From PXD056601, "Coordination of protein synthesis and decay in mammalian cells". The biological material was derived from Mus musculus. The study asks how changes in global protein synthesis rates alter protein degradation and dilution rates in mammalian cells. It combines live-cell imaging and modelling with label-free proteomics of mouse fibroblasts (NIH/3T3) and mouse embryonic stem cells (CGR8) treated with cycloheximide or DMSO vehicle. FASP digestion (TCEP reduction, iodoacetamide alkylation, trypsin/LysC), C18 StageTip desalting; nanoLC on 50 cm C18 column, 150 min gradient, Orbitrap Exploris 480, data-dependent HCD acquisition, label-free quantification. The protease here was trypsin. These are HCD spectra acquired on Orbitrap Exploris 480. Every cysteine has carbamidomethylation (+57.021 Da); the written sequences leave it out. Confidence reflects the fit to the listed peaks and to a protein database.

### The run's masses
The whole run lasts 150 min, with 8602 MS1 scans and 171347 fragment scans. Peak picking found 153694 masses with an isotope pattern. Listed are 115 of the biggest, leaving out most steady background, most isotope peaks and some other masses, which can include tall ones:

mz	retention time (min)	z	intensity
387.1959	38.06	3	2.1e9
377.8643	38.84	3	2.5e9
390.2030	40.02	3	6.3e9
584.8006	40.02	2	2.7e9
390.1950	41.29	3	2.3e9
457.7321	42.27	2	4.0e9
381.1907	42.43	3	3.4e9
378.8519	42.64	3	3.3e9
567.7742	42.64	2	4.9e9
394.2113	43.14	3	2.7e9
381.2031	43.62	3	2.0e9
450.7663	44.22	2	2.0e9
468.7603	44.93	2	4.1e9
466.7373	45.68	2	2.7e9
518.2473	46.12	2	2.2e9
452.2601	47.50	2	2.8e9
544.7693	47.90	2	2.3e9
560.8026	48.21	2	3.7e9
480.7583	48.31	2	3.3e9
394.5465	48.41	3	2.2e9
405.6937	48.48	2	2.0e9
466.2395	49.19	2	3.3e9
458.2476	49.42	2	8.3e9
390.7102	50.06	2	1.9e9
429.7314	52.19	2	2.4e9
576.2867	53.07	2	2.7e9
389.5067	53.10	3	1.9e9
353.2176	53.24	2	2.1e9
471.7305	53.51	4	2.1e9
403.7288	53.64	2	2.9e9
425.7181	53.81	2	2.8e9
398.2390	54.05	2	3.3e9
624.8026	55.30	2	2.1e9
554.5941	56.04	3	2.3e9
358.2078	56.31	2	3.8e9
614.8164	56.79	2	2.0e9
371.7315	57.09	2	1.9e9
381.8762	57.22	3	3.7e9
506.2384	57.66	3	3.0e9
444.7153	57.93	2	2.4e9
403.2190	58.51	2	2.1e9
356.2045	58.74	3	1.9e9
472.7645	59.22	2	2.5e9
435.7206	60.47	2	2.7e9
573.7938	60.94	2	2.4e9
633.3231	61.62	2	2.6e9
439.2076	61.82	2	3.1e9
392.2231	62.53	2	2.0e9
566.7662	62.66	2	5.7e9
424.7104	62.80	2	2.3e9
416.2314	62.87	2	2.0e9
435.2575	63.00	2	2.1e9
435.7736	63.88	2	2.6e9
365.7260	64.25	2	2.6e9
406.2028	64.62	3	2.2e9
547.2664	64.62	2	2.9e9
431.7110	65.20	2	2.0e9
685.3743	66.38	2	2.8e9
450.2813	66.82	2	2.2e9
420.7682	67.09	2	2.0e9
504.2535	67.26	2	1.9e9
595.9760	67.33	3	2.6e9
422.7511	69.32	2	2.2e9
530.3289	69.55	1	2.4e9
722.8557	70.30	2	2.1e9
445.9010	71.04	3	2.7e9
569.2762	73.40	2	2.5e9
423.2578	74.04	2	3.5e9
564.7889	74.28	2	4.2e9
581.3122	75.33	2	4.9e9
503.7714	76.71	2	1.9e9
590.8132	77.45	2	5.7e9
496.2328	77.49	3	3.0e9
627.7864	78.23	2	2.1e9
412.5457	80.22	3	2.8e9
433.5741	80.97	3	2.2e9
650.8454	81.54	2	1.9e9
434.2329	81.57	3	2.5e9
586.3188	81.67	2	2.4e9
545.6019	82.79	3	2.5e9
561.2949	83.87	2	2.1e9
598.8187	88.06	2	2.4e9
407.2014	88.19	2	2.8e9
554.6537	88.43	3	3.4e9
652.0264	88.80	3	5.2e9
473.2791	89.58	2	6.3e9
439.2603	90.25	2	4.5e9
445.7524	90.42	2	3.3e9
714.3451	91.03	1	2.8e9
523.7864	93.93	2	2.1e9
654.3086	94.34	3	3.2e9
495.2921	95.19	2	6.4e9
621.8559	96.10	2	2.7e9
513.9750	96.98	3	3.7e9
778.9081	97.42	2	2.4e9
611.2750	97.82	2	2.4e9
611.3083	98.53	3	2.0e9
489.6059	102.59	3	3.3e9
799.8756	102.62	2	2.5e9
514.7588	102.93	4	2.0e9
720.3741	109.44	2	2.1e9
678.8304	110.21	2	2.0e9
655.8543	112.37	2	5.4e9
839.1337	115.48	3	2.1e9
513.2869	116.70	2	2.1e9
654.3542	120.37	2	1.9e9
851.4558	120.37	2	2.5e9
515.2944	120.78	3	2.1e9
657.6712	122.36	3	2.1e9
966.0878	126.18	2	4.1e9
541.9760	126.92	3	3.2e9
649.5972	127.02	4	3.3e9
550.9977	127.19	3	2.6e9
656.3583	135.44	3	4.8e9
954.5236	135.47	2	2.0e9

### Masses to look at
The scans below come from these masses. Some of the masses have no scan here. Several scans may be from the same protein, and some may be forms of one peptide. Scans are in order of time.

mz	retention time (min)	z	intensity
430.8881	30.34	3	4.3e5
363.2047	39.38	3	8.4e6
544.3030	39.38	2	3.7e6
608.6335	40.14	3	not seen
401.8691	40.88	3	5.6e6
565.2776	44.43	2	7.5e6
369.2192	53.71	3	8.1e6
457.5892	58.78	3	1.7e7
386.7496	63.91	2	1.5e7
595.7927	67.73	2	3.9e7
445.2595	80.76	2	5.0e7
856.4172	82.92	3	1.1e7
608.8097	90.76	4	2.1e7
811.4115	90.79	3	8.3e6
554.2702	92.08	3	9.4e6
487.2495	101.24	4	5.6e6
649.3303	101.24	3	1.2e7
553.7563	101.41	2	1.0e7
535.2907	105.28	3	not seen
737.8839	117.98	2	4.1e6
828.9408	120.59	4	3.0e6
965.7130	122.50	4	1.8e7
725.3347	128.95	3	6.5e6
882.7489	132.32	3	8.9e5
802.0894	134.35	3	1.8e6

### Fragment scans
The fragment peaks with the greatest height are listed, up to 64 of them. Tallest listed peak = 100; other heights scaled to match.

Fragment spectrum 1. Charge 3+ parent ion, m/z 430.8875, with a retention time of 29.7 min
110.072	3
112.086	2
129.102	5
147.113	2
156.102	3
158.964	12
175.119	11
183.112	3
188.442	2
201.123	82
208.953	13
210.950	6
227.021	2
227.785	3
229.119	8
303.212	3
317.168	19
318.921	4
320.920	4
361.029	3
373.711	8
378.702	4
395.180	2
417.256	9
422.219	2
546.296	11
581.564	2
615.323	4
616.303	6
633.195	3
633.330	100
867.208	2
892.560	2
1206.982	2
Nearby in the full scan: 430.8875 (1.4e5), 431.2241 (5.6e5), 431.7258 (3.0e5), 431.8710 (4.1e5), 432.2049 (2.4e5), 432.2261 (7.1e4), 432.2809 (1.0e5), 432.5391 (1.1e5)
Best match: unidentified

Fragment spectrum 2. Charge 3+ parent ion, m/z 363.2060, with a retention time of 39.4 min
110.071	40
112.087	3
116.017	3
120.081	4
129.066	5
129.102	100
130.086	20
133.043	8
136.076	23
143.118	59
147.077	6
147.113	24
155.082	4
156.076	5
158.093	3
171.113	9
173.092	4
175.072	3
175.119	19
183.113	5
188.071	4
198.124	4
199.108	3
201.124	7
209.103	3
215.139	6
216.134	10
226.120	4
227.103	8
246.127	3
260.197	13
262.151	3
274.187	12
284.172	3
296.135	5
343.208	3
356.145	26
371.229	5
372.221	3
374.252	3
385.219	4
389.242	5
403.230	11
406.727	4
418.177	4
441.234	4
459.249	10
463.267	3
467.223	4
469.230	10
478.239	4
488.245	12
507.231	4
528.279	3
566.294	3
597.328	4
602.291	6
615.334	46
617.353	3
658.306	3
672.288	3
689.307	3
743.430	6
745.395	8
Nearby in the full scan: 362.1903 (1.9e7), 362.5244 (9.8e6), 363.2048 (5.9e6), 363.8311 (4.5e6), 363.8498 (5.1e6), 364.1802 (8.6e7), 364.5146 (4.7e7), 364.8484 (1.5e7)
Best match: AVSSKPEEIK, confident
Labelled peaks: 129.102 y1-H2O, 130.086 y1-NH3, 143.118 a2, 147.113 y1, 171.113 b2, 260.197 y2, 356.145 int PEE, 371.229 y3-H2O, 372.221 y6++, 389.242 y3, 406.727 y7-H2O++, 459.249 y8++, 469.230 int PEEI, 597.328 y5-H2O, 615.334 y5, 743.430 y6

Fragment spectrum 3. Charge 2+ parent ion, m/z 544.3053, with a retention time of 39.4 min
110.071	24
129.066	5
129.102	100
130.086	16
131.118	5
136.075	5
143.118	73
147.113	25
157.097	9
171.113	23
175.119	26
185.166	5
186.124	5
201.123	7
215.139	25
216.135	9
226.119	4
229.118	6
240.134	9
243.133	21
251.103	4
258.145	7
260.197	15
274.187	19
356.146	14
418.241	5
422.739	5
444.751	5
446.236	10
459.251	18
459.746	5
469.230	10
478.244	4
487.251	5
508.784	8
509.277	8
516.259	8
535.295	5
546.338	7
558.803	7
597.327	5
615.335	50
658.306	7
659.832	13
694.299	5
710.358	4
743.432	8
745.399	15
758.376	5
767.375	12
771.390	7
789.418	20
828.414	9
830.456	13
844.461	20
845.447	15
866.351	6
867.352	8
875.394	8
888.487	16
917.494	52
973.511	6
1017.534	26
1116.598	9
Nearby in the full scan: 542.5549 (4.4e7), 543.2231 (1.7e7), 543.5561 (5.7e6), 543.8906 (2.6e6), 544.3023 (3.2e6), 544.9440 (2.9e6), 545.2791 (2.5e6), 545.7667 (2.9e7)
The same neutral mass as scan 2, in a different charge state and at about the same time. Recurring here: scan 2's b2, y1, y2, y5, y6 and y8++.
Best match: AVSSKPEEIK, confident
Labelled peaks: 129.102 y1-H2O, 130.086 y1-NH3, 143.118 a2, 147.113 y1, 171.113 b2, 240.134 b3-H2O, 258.145 b3, 260.197 y2, 356.146 int PEE, 459.251 y8++, 469.230 int PEEI, 508.784 y9++, 535.295 parent-H2O++, 597.327 y5-H2O, 615.335 y5, 743.432 y6, 828.414 b8, 830.456 y7, 917.494 y8
Likely also present: VGGTSDVEVNEKKDR, 3+, precursor 544.94. Ions: 157.097 b2, 175.119 y1, 418.241 y3, 546.338 y4, 789.418 y6, 888.487 y7, 1017.534 y8, 1116.598 y9

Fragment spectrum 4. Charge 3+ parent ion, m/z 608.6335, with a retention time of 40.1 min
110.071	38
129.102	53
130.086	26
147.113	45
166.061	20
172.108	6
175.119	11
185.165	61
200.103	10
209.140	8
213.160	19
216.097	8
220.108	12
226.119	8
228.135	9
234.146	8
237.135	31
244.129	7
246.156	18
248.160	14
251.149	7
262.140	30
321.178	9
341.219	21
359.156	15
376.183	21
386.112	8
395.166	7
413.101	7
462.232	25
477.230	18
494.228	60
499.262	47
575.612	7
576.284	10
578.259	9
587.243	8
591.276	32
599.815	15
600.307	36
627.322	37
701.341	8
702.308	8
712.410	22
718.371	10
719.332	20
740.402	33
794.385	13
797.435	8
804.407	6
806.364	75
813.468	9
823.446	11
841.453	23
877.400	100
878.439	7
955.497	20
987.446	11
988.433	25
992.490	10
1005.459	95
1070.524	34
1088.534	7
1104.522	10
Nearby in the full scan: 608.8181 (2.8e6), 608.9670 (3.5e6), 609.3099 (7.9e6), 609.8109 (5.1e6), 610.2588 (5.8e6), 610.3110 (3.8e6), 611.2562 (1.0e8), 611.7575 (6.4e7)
Best match: VHSAGDKHNSIEDSVTK, probable
Labelled peaks: 110.071 immonium H, 129.102 y1-H2O, 130.086 y1-NH3, 147.113 y1, 209.140 a2, 237.135 b2, 248.160 y2, 575.612 y16+++, 794.385 y15++, 878.439 y8, 992.490 y9
Likely also present: RQVDQLTNDK, 2+, precursor 608.82. Ions: 262.140 y2, 376.183 y3, 477.230 y4, 499.262 b4, 627.322 b5, 718.371 y6, 740.402 b6, 841.453 b7, 955.497 b8, 1070.524 b9

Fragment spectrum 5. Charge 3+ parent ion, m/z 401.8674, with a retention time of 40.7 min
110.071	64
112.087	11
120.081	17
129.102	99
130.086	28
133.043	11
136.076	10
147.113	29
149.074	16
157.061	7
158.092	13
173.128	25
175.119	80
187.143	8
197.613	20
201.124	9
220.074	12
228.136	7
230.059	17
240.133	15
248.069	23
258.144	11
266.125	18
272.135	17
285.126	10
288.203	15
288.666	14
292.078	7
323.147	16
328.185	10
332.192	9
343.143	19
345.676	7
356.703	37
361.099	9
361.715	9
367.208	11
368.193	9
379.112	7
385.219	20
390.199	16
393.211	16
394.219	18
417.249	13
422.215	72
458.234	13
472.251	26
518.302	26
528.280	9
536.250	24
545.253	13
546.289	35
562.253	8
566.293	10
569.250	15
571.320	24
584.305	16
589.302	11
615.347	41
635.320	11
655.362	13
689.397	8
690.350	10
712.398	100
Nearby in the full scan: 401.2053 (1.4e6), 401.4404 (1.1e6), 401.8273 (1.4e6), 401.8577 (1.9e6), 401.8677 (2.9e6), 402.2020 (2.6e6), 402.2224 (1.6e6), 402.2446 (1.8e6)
Best match: MCSIPPKNEK, confident
Labelled peaks: 129.102 y1-H2O, 130.086 y1-NH3, 133.043 immonium C(cam), 147.113 y1, 258.144 y2-H2O, 292.078 b2, 356.703 y6++, 361.099 b3-H2O, 379.112 b3, 390.199 y3, 566.293 int PPKNE, 615.347 y5, 712.398 y6

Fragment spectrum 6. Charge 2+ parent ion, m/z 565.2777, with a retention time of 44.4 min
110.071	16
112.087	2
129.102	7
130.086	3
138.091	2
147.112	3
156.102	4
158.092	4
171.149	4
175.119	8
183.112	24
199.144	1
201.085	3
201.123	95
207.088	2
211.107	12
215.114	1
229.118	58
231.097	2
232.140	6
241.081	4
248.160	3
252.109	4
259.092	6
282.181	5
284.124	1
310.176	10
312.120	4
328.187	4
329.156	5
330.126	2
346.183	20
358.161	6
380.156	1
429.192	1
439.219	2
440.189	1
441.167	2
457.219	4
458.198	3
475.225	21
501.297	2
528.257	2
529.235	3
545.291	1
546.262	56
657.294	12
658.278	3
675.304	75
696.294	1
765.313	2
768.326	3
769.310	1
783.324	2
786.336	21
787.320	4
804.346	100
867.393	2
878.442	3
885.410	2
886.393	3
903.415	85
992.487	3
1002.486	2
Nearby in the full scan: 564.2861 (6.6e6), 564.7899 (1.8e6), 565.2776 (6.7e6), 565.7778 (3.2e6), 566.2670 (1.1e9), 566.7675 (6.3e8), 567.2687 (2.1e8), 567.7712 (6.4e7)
Against scan 4, this peptide measures about 694.34 Da lighter. The peaks in common include scan 4's y1, y2, y8 and y9.
Best match: HNSIEDSVTK, probable
Labelled peaks: 110.071 immonium H, 129.102 y1-H2O, 130.086 y1-NH3, 147.112 y1, 248.160 y2, 252.109 b2, 696.294 b6, 765.313 b7-H2O, 783.324 b7, 878.442 y8, 992.487 y9
Likely also present: EVVEEAENGR, 2+, precursor 566.27. Ions: 175.119 y1, 229.118 b2, 232.140 y2, 328.187 b3, 346.183 y3, 475.225 y4, 546.262 y5, 675.304 y6, 804.346 y7, 903.415 y8, 1002.486 y9

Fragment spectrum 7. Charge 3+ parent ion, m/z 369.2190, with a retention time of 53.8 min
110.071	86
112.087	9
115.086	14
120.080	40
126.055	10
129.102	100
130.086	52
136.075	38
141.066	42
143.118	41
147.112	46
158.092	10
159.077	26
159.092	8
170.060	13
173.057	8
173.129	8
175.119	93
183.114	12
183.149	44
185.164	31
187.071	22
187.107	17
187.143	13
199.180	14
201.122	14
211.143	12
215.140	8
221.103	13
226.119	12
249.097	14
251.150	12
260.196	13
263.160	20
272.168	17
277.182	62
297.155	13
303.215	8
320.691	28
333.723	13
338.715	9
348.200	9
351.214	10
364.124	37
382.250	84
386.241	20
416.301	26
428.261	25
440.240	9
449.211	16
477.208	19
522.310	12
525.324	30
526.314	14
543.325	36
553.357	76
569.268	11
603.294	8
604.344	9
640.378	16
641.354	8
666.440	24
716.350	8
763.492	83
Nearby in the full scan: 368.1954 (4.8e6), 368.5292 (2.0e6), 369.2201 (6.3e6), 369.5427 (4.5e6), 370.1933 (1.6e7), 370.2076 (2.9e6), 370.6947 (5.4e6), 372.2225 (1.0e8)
Best match: ADGVPIHLKR, confident
Labelled peaks: 110.071 immonium H, 112.087 immonium R-NH3, 158.092 y1-NH3, 159.077 a2, 175.119 y1, 187.071 b2, 277.182 y4++, 303.215 y2, 333.723 y5++, 348.200 int PIH, 382.250 y6++, 416.301 y3, 553.357 y4, 666.440 y5, 763.492 y6

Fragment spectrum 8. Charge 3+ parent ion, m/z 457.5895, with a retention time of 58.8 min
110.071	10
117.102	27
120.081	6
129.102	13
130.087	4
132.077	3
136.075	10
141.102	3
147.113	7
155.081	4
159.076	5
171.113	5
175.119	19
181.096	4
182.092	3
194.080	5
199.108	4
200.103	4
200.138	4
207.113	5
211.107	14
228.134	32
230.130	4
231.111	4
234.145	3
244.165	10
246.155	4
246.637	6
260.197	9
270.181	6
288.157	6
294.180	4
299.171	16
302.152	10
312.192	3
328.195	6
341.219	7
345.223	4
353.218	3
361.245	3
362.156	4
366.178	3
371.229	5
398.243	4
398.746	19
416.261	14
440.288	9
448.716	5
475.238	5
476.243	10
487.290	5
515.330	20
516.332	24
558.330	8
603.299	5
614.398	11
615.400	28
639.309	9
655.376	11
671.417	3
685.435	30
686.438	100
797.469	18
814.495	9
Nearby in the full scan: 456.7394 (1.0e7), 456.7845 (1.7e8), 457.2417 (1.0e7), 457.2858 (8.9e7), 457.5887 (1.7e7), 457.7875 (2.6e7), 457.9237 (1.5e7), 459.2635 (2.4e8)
Best match: HSHLQLPAGPVSK, probable
Labelled peaks: 110.071 immonium H, 129.102 y1-H2O, 130.087 y1-NH3, 147.113 y1, 234.145 y2, 302.152 b5++, 328.195 y7++, 362.156 b3, 475.238 b4, 487.290 y5, 558.330 y6, 603.299 b5, 655.376 y7

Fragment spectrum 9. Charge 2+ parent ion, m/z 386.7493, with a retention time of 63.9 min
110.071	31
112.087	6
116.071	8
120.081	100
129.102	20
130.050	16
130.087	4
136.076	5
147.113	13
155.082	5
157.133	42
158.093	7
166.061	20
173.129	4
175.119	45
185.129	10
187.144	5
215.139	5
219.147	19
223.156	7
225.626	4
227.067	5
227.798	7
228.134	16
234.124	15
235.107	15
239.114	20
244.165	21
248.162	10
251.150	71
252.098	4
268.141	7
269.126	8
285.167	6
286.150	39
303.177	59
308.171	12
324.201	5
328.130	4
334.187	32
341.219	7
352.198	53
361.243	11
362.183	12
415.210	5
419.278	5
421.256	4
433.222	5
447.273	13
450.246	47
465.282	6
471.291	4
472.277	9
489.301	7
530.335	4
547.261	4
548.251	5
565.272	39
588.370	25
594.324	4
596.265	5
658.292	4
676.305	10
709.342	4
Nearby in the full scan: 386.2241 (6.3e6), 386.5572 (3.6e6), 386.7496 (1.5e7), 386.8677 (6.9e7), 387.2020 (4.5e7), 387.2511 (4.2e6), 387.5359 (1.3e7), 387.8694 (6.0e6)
Best match: ALVQLTK, probable
Labelled peaks: 129.102 y1-H2O, 130.087 y1-NH3, 147.113 y1, 157.133 a2, 185.129 b2, 248.162 y2, 361.243 y3, 471.291 y4-H2O, 472.277 y4-NH3, 489.301 y4, 588.370 y5
Likely also present: IHTLEDFQR, 3+, precursor 386.87. Ions: 175.119 y1, 251.150 b2, 303.177 y2, 352.198 b3, 450.246 y3, 465.282 b4, 565.272 y4, 594.324 b5

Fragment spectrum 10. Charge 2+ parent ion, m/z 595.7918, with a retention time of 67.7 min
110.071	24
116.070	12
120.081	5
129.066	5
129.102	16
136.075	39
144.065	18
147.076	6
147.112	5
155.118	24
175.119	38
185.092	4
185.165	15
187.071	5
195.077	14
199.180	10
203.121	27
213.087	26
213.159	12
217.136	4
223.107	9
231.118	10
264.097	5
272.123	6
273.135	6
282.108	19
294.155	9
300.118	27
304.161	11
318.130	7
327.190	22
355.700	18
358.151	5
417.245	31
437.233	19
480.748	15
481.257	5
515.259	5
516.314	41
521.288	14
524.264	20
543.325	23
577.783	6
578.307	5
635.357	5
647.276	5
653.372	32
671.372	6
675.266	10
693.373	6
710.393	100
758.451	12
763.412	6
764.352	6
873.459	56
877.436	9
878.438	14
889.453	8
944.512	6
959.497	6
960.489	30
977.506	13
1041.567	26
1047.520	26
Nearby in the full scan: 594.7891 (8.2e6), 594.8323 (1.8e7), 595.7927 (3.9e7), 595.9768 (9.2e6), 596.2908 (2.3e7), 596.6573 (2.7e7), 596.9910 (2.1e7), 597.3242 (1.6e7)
Best match: (ac)-TSSYGHVLER, confident
Labelled peaks: 110.071 immonium H, 116.070 a1, 136.075 immonium Y, 144.065 b1, 175.119 y1, 185.165 int VL-CO, 213.087 b2-H2O, 213.159 int VL, 294.155 int GHV, 300.118 b3-H2O, 304.161 y2, 318.130 b3, 327.190 y5++, 355.700 y6++, 358.151 int YGH, 417.245 y3, 437.233 y7++, 480.748 y8++, 515.259 y9-H2O++, 516.314 y4, 524.264 y9++, 635.357 y5-H2O, 647.276 a6, 653.372 y5, 675.266 b6, 693.373 y6-NH3, 710.393 y6, 873.459 y7, 960.489 y8, 1047.520 y9
Likely also present: VMLGETNPADSKPGTIR, 3+, precursor 595.98. Ions: 231.118 b2, 543.325 y5, 758.451 y7, 944.512 y9, 1041.567 y10

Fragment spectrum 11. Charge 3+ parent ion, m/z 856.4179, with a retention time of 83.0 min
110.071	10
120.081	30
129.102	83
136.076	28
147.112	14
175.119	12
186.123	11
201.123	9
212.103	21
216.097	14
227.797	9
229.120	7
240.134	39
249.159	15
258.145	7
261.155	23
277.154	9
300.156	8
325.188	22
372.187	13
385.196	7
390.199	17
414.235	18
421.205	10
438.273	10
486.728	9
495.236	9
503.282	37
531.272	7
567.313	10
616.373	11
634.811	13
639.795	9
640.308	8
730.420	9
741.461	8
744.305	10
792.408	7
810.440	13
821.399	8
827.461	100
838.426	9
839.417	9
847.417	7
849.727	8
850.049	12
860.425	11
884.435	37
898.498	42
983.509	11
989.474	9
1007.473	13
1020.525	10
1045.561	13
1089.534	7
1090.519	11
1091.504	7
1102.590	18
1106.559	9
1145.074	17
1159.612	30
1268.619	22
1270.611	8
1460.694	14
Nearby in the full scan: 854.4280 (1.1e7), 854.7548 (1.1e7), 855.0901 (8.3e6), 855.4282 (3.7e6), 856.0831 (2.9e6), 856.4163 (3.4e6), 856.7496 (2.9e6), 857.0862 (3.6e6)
Best match: unknown

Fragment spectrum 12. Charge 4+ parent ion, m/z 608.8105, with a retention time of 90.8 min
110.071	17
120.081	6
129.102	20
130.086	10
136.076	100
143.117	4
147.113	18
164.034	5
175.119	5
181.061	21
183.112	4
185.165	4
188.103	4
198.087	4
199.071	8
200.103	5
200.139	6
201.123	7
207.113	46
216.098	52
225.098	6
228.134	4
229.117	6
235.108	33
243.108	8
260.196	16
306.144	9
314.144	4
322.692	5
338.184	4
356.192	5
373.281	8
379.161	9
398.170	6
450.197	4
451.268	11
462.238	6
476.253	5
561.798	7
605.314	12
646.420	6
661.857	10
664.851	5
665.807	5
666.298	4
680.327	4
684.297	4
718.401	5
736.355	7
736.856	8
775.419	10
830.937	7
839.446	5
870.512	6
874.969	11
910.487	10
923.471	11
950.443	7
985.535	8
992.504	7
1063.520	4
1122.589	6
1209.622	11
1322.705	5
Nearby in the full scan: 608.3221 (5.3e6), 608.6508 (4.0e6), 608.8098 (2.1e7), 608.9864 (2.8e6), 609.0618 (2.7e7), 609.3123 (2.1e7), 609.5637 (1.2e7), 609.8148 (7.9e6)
Best match: SQYAYAAQNLLSHDSHSSVILK, confident
Labelled peaks: 110.071 immonium H, 129.102 y1-H2O, 130.086 y1-NH3, 136.076 immonium Y, 147.113 y1, 183.112 int LS-H2O, 188.103 a2, 198.087 b2-H2O, 199.071 b2-NH3, 200.103 int AQ, 200.139 int NL-CO, 201.123 int LS, 207.113 int YA-CO, 216.098 b2, 225.098 int SH, 228.134 int NL, 235.108 int YA, 243.108 int QN, 260.196 y2, 306.144 int AYA, 314.144 int AQN, 338.184 int LSH, 356.192 int QNL, 373.281 y3, 379.161 b3, 398.170 int YAY, 450.197 b4, 451.268 int LLSH, 561.798 y10++, 605.314 y11++, 661.857 y12++, 684.297 b6, 718.401 y13++, 775.419 y14++, 830.937 y15-NH3++, 839.446 y15++, 874.969 y16++, 910.487 y17++, 985.535 y9, 1122.589 y10, 1209.622 y11, 1322.705 y12

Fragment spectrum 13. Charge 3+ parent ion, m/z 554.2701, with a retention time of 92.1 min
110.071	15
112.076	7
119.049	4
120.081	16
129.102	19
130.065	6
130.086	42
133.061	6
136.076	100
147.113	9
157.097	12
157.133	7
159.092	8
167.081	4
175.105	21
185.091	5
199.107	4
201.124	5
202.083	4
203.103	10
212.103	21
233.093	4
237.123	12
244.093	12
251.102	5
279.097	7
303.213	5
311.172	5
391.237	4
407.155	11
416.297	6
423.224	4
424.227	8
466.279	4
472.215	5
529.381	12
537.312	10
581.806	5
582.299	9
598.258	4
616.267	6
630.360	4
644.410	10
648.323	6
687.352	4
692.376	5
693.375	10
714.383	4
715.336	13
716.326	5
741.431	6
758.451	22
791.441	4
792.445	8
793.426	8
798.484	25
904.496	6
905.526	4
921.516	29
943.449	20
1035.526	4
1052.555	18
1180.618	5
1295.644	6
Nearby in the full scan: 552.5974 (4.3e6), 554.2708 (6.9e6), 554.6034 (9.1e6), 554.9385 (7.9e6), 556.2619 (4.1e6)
Best match: TTYDQMYNDLLRK, confident
Labelled peaks: 129.102 y1-H2O, 130.086 y1-NH3, 136.076 immonium Y, 147.113 y1, 175.105 a2, 185.091 b2-H2O, 203.103 b2, 244.093 int DQ, 251.102 int YD-CO, 279.097 int YD, 303.213 y2, 407.155 int YDQ, 416.297 y3, 529.381 y4, 581.806 y9-H2O++, 582.299 y9-NH3++, 644.410 y5, 648.323 y10++, 741.431 y6-NH3, 758.451 y6, 904.496 y7-NH3, 921.516 y7, 1035.526 y8-NH3, 1052.555 y8, 1180.618 y9, 1295.644 y10

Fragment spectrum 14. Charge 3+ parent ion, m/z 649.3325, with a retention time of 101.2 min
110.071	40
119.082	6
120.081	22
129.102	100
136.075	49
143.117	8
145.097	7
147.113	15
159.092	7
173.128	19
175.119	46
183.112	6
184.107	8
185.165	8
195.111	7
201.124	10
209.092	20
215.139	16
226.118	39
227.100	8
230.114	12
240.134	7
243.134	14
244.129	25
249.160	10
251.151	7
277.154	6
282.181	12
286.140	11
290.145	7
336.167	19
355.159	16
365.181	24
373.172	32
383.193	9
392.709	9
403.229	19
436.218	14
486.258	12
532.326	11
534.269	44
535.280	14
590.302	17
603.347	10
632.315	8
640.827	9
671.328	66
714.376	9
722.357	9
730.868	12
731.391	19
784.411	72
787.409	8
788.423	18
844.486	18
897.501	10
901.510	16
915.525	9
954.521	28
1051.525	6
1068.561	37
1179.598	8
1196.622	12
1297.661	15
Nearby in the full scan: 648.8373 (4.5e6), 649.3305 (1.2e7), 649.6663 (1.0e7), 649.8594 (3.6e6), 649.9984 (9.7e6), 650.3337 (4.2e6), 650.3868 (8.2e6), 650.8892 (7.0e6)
Best match: DKELYTQNGILHMLDR, confident
Labelled peaks: 110.071 immonium H, 136.075 immonium Y, 175.119 y1, 215.139 int EL-CO, 226.118 b2-H2O, 227.100 b2-NH3, 230.114 int TQ, 243.134 int EL, 244.129 b2, 249.160 int LY-CO, 251.151 int LH, 277.154 int LY, 290.145 y2, 336.167 y5++, 355.159 b3-H2O, 373.172 b3, 392.709 y6++, 403.229 y3, 486.258 b4, 534.269 y4, 590.302 y10-NH3++, 640.827 y11-NH3++, 671.328 y5, 722.357 y12-NH3++, 730.868 y12++, 784.411 y6, 787.409 y13++, 897.501 y7, 954.521 y8, 1051.525 y9-NH3, 1068.561 y9, 1179.598 y10-NH3, 1196.622 y10, 1297.661 y11

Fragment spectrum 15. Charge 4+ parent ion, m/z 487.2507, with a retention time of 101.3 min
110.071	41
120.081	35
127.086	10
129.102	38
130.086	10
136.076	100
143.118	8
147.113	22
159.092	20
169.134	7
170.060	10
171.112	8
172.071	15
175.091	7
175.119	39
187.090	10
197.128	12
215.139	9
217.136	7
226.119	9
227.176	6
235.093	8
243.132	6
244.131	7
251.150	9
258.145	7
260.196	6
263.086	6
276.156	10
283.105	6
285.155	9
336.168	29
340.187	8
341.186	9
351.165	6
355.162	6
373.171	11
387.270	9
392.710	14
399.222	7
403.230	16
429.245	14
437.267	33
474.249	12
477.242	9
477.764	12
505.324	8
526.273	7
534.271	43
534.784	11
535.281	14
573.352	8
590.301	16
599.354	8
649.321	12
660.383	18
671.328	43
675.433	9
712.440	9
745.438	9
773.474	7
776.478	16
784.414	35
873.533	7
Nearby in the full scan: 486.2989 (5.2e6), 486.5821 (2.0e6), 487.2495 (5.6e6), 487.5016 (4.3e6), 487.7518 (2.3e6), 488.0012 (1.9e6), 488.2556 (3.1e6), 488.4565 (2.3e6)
Same neutral mass as scan 14, at another charge and at about the same time. The peaks in common include that scan's b3, y1, y3, y4, y5, y5++, y6 and y6++.
Best match: DKELYTQNGILHMLDR, confident
Labelled peaks: 110.071 immonium H, 136.076 immonium Y, 143.118 int GI-CO, 171.112 int GI, 172.071 int NG, 175.119 y1, 187.090 b3++, 215.139 int EL-CO, 226.119 b2-H2O, 227.176 int IL, 243.132 int EL, 244.131 b2, 251.150 int LH, 258.145 int KE, 285.155 int NGI, 336.168 y5++, 355.162 b3-H2O, 373.171 b3, 392.710 y6++, 403.230 y3, 477.764 y8++, 526.273 y9-NH3++, 534.271 y4, 534.784 y9++, 535.281 y9++ isotope, 590.301 y10-NH3++, 649.321 b5, 671.328 y5, 784.414 y6

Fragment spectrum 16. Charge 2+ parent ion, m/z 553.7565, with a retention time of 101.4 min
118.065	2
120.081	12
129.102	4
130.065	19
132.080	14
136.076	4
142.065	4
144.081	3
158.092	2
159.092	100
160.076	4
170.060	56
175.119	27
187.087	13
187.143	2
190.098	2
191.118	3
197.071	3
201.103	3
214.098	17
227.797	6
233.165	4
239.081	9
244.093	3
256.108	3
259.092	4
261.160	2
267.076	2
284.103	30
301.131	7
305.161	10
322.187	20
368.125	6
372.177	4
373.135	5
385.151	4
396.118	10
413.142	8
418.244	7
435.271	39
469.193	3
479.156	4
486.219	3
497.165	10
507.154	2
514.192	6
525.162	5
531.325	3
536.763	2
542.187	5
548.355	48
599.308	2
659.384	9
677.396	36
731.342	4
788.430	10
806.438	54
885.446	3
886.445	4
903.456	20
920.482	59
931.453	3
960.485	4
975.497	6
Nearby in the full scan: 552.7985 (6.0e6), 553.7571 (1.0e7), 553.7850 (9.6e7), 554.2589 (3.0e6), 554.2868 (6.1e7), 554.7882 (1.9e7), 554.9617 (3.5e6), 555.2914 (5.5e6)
Best match: no peptide assigned

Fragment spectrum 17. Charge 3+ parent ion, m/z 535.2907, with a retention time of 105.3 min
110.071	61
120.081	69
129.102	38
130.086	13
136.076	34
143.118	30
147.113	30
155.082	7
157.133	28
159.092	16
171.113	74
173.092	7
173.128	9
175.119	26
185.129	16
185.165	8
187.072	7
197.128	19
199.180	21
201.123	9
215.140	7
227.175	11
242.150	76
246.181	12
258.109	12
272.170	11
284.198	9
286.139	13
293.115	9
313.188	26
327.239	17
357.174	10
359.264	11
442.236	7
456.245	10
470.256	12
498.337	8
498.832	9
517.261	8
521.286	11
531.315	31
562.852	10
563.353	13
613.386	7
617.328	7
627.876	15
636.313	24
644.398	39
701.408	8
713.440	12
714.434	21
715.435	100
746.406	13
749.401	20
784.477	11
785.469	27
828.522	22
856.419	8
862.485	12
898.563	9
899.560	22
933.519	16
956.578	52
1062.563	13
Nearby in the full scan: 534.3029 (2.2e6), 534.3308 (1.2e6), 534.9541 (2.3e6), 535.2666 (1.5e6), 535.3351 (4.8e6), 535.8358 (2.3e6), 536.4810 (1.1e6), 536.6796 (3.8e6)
Best match: IGELQEALLDMSRK as its M+1 isotope, confident
Labelled peaks: 129.102 y1-H2O, 130.086 y1-NH3, 143.118 a2, 147.113 y1, 171.113 b2, 521.286 y4, 636.313 y5, 749.401 y6, 862.485 y7, 933.519 y8, 1062.563 y9

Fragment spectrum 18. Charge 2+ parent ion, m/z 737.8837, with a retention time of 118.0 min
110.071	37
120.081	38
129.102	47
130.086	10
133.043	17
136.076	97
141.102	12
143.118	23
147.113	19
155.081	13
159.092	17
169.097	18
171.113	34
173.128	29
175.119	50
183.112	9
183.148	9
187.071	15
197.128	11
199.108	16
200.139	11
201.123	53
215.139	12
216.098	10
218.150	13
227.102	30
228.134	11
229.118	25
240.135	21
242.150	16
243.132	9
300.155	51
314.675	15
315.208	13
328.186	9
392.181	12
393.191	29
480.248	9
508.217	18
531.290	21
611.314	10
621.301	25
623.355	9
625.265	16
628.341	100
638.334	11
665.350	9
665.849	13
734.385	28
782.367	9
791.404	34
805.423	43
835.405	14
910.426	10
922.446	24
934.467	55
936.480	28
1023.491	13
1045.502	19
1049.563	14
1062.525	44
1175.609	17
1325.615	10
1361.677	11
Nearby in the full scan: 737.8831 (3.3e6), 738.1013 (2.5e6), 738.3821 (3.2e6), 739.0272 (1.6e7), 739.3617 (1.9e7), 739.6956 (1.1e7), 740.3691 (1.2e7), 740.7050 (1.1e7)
Best match: IGELQEALLDMSR, confident
Labelled peaks: 143.118 a2, 171.113 b2, 175.119 y1, 300.155 b3, 393.191 y3, 508.217 y4, 621.301 y5, 734.385 y6, 805.423 y7, 934.467 y8, 1045.502 y9-NH3, 1062.525 y9, 1175.609 y10, 1361.677 y12

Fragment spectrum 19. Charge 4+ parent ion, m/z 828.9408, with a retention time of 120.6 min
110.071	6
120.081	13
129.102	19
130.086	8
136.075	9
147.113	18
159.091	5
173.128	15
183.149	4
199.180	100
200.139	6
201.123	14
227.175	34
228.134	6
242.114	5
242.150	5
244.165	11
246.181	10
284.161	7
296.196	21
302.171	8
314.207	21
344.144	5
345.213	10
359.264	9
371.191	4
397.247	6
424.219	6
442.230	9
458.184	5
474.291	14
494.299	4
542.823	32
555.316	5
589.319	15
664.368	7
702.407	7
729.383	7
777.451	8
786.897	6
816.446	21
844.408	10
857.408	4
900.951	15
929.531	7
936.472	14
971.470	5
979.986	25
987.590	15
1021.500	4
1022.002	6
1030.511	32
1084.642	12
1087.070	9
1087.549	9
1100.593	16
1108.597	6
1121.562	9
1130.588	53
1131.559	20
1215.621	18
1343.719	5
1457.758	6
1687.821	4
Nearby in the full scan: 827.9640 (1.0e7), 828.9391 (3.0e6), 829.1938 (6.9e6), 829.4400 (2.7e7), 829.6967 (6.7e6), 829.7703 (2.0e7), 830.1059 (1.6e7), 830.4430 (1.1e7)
Best match: LAGAWASEAYTPQGLKPVSTEAPPIIFATPTK, probable
Labelled peaks: 120.081 immonium F, 129.102 y1-H2O, 130.086 y1-NH3, 136.075 immonium Y, 147.113 y1, 159.091 immonium W, 242.150 b3, 345.213 y3, 494.299 y9++, 542.823 y10++, 664.368 y6, 777.451 y7, 857.408 b9, 987.590 y9, 1084.642 y10
Likely also present: LISLTSALDDNKDGNINIDDLVK, 3+, precursor 829.44. Ions: 227.175 b2, 246.181 y2, 314.207 b3, 359.264 y3, 474.291 y4, 589.319 y5, 702.407 y6, 816.446 y7, 929.531 y8, 1100.593 y10, 1215.621 y11, 1343.719 y12, 1457.758 y13, 1687.821 y15

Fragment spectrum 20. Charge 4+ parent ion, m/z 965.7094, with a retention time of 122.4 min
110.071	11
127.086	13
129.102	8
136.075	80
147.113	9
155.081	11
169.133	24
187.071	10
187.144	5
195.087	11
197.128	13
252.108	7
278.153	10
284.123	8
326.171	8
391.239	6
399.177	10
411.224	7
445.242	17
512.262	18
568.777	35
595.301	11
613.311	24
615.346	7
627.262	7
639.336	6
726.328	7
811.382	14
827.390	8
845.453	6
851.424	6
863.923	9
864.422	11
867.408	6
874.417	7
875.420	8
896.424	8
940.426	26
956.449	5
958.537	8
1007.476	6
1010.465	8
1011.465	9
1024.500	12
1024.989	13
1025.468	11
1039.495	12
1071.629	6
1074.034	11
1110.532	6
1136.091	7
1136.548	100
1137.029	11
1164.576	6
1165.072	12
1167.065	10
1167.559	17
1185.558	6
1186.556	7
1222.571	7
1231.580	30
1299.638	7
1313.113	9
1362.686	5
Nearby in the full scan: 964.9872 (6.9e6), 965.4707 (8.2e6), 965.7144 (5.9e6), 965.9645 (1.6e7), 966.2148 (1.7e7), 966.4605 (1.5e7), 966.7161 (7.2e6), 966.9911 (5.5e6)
Best match: GHGFITPADGGPDIFLHISDVEGEYVPVEGDEVTYK, confident
Labelled peaks: 110.071 immonium H, 127.086 int GP-CO, 129.102 y1-H2O, 136.075 immonium Y, 147.113 y1, 155.081 int GP, 169.133 int VP-CO, 187.071 int AD, 195.087 b2, 197.128 int VP, 252.108 b3, 284.123 int PAD, 326.171 int PDI, 399.177 b4, 411.224 y3, 512.262 b5, 568.777 y10++, 595.301 b6-H2O, 613.311 b6, 627.262 int PVEGDE, 639.336 y5, 811.382 y7, 896.424 b9, 940.426 y8, 1010.465 b11, 1011.465 b11 isotope, 1024.500 b20++, 1039.495 y9, 1074.034 b21++, 1136.548 y10, 1167.065 b23++, 1167.559 b23++ isotope, 1231.580 b24++, 1313.113 b25++
Likely also present: TIEECEVILMVGLPGSGK, 2+, precursor 966.50. Ions: 445.242 y5, 615.346 y7, 845.453 y9, 958.537 y10, 1071.629 y11

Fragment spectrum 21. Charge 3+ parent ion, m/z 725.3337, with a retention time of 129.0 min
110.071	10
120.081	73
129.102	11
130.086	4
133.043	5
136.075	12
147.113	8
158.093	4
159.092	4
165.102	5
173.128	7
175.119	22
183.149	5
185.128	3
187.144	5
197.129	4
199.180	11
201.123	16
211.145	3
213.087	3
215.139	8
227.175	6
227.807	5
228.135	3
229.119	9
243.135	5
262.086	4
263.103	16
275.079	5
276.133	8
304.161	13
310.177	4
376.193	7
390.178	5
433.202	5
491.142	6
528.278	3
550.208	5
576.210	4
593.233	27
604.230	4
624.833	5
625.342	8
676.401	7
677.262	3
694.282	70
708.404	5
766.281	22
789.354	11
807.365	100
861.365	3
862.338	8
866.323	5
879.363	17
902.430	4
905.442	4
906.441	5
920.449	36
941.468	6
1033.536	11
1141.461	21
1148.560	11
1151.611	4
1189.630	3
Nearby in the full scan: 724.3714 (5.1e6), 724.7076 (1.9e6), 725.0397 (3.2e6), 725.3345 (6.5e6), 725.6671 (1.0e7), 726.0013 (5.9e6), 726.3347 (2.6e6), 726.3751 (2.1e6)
Best match: FQNCTDLFDLILTCEER, confident
Labelled peaks: 120.081 immonium F, 133.043 immonium C(cam), 158.093 y1-NH3, 175.119 y1, 187.144 int LT-CO, 197.129 int LT-H2O, 199.180 int LI-CO, 201.123 int DL-CO, 215.139 int LT, 227.175 int LI, 229.119 int DL, 262.086 int CT, 263.103 int FD, 275.079 int NC, 276.133 b2, 304.161 y2, 390.178 b3, 433.202 y3, 550.208 b4, 576.210 y4-NH3, 593.233 y4, 677.262 y5-NH3, 694.282 y5, 766.281 b6, 789.354 y6-H2O, 807.365 y6, 862.338 b7-NH3, 879.363 b7, 920.449 y7, 1033.536 y8, 1141.461 b9, 1148.560 y9

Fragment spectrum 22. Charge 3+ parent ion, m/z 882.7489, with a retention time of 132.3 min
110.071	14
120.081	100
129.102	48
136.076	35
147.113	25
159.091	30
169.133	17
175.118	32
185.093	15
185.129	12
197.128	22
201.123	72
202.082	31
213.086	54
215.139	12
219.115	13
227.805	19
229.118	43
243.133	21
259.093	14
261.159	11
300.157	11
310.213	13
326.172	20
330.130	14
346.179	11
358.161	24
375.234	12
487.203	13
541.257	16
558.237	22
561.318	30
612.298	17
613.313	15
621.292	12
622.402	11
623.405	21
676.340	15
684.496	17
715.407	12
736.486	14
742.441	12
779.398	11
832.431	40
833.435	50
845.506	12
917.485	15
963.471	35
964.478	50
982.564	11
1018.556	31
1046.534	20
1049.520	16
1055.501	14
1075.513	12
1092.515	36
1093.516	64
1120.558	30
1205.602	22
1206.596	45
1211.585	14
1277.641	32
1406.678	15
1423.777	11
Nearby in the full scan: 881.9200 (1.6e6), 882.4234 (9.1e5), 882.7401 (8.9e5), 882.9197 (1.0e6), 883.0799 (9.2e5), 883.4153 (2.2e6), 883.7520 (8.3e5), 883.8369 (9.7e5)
Best match: VFQTYDPEDNGFIADSLLEDVMK, possible
Labelled peaks: 120.081 immonium F, 129.102 y1-H2O, 136.076 immonium Y, 147.113 y1, 621.292 y5, 1049.520 y9, 1120.558 y10
Likely also present: DLEEALEMGVDWSLR, 2+, precursor 881.92. Ions: 175.118 y1, 229.118 b2, 358.161 b3, 375.234 y3, 487.203 b4, 558.237 b5, 561.318 y4, 676.340 y5, 832.431 y7, 963.471 y8, 1092.515 y9, 1205.602 y10

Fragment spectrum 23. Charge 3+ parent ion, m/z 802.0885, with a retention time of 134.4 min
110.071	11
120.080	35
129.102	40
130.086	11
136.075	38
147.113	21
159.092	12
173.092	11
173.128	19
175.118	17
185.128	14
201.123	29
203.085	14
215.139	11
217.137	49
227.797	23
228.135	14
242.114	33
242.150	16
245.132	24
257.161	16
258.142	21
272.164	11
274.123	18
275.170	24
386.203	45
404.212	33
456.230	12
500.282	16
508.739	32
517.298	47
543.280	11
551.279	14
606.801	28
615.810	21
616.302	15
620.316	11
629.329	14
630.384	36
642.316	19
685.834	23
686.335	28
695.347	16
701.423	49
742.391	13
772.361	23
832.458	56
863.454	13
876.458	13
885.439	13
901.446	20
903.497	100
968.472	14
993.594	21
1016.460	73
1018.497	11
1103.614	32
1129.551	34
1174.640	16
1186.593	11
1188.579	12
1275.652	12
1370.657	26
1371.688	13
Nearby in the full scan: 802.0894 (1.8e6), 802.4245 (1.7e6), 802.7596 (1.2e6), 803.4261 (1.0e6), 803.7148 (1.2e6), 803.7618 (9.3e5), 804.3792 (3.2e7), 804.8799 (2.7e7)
Best match: MLNDKGLEDITASIAMAIIEQK, confident
Labelled peaks: 129.102 y1-H2O, 130.086 y1-NH3, 147.113 y1, 173.092 int TA, 173.128 int SI-CO, 185.128 int IA, 201.123 int SI, 203.085 int AM, 215.139 int IT, 217.137 a2, 228.135 int LN, 245.132 b2, 257.161 y2-H2O, 258.142 y2-NH3, 274.123 int AMA, 275.170 y2, 386.203 y3-H2O, 404.212 y3, 500.282 y9-NH3++, 508.739 b9++, 517.298 y4, 606.801 b11-H2O++, 615.810 b11++, 630.384 y5, 642.316 b12-H2O++, 685.834 b13-H2O++, 686.335 b13-NH3++, 701.423 y6, 832.458 y7, 901.446 b8, 903.497 y8, 1016.460 b9, 1103.614 y10, 1129.551 b10, 1174.640 y11, 1370.657 b13-H2O

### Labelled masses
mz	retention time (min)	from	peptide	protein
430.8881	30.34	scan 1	unknown	-
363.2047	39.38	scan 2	AVSSKPEEIK	Ccnt1
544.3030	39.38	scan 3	AVSSKPEEIK	Ccnt1
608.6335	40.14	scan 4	VHSAGDKHNSIEDSVTK	Ccnt1
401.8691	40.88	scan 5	MCSIPPKNEK	Carhsp1
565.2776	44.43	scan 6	HNSIEDSVTK	Ccnt1
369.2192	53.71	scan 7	ADGVPIHLKR	Cox7a2l
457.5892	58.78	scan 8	HSHLQLPAGPVSK	Ccnt1
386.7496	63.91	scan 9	ALVQLTK	Gemin4
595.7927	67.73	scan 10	(ac)-TSSYGHVLER	Prrx1
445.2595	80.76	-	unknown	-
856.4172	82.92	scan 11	unknown	-
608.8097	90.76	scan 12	SQYAYAAQNLLSHDSHSSVILK	Ccnt1
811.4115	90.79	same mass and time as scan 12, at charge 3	SQYAYAAQNLLSHDSHSSVILK	Ccnt1
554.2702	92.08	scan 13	TTYDQMYNDLLRK	Ssu72
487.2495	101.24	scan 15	DKELYTQNGILHMLDR	Ssu72
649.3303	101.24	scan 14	DKELYTQNGILHMLDR	Ssu72
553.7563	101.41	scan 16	unknown	-
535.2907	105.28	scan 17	IGELQEALLDMSRK as its M+1 isotope	Abcd4
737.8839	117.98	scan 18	IGELQEALLDMSR	Abcd4
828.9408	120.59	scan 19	LAGAWASEAYTPQGLKPVSTEAPPIIFATPTK	Cox7a2l
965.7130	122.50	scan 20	GHGFITPADGGPDIFLHISDVEGEYVPVEGDEVTYK	Carhsp1
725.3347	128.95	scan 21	FQNCTDLFDLILTCEER	Ssu72
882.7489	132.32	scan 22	VFQTYDPEDNGFIADSLLEDVMK (uncertain)	Mindy3, if the peptide is right
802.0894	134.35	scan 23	MLNDKGLEDITASIAMAIIEQK	Gemin4

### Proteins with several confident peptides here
- Scans 2, 3, 4, 6, 8 and 12: 5 peptides of Cyclin-T1 (Ccnt1, Q9QWV9). These scans cover residues 416-437, 471-480, 485-501 and 527-539 of its 724 residues.
- Scans 5 and 20: 2 peptides of Calcium-regulated heat stable protein 1 (Carhsp1, Q9CR86). These scans cover residues 76-121 of its 148 residues.
- Scans 7 and 19: 2 peptides of Cytochrome c oxidase subunit 7A2-like, mitochondrial (Cox7a2l, Q99KD6). These scans cover residues 12-43 and 69-78 of its 113 residues.
- Scans 9 and 23: 2 peptides of Gem (Nuclear organelle) associated protein 4 (Gemin4, Q6P6L6). These scans cover residues 30-36 and 393-414 of its 1058 residues.
- Scans 13, 14, 15 and 21: 3 peptides of RNA polymerase II subunit A C-terminal domain phosphatase SSU72 (Ssu72, Q9CY97). These scans cover residues 59-87 and 98-114 of its 194 residues.
- Scans 17 and 18: 2 peptides of Lysosomal cobalamin transporter ABCD4 (Abcd4, O89016). These scans cover residues 344-357 of its 606 residues.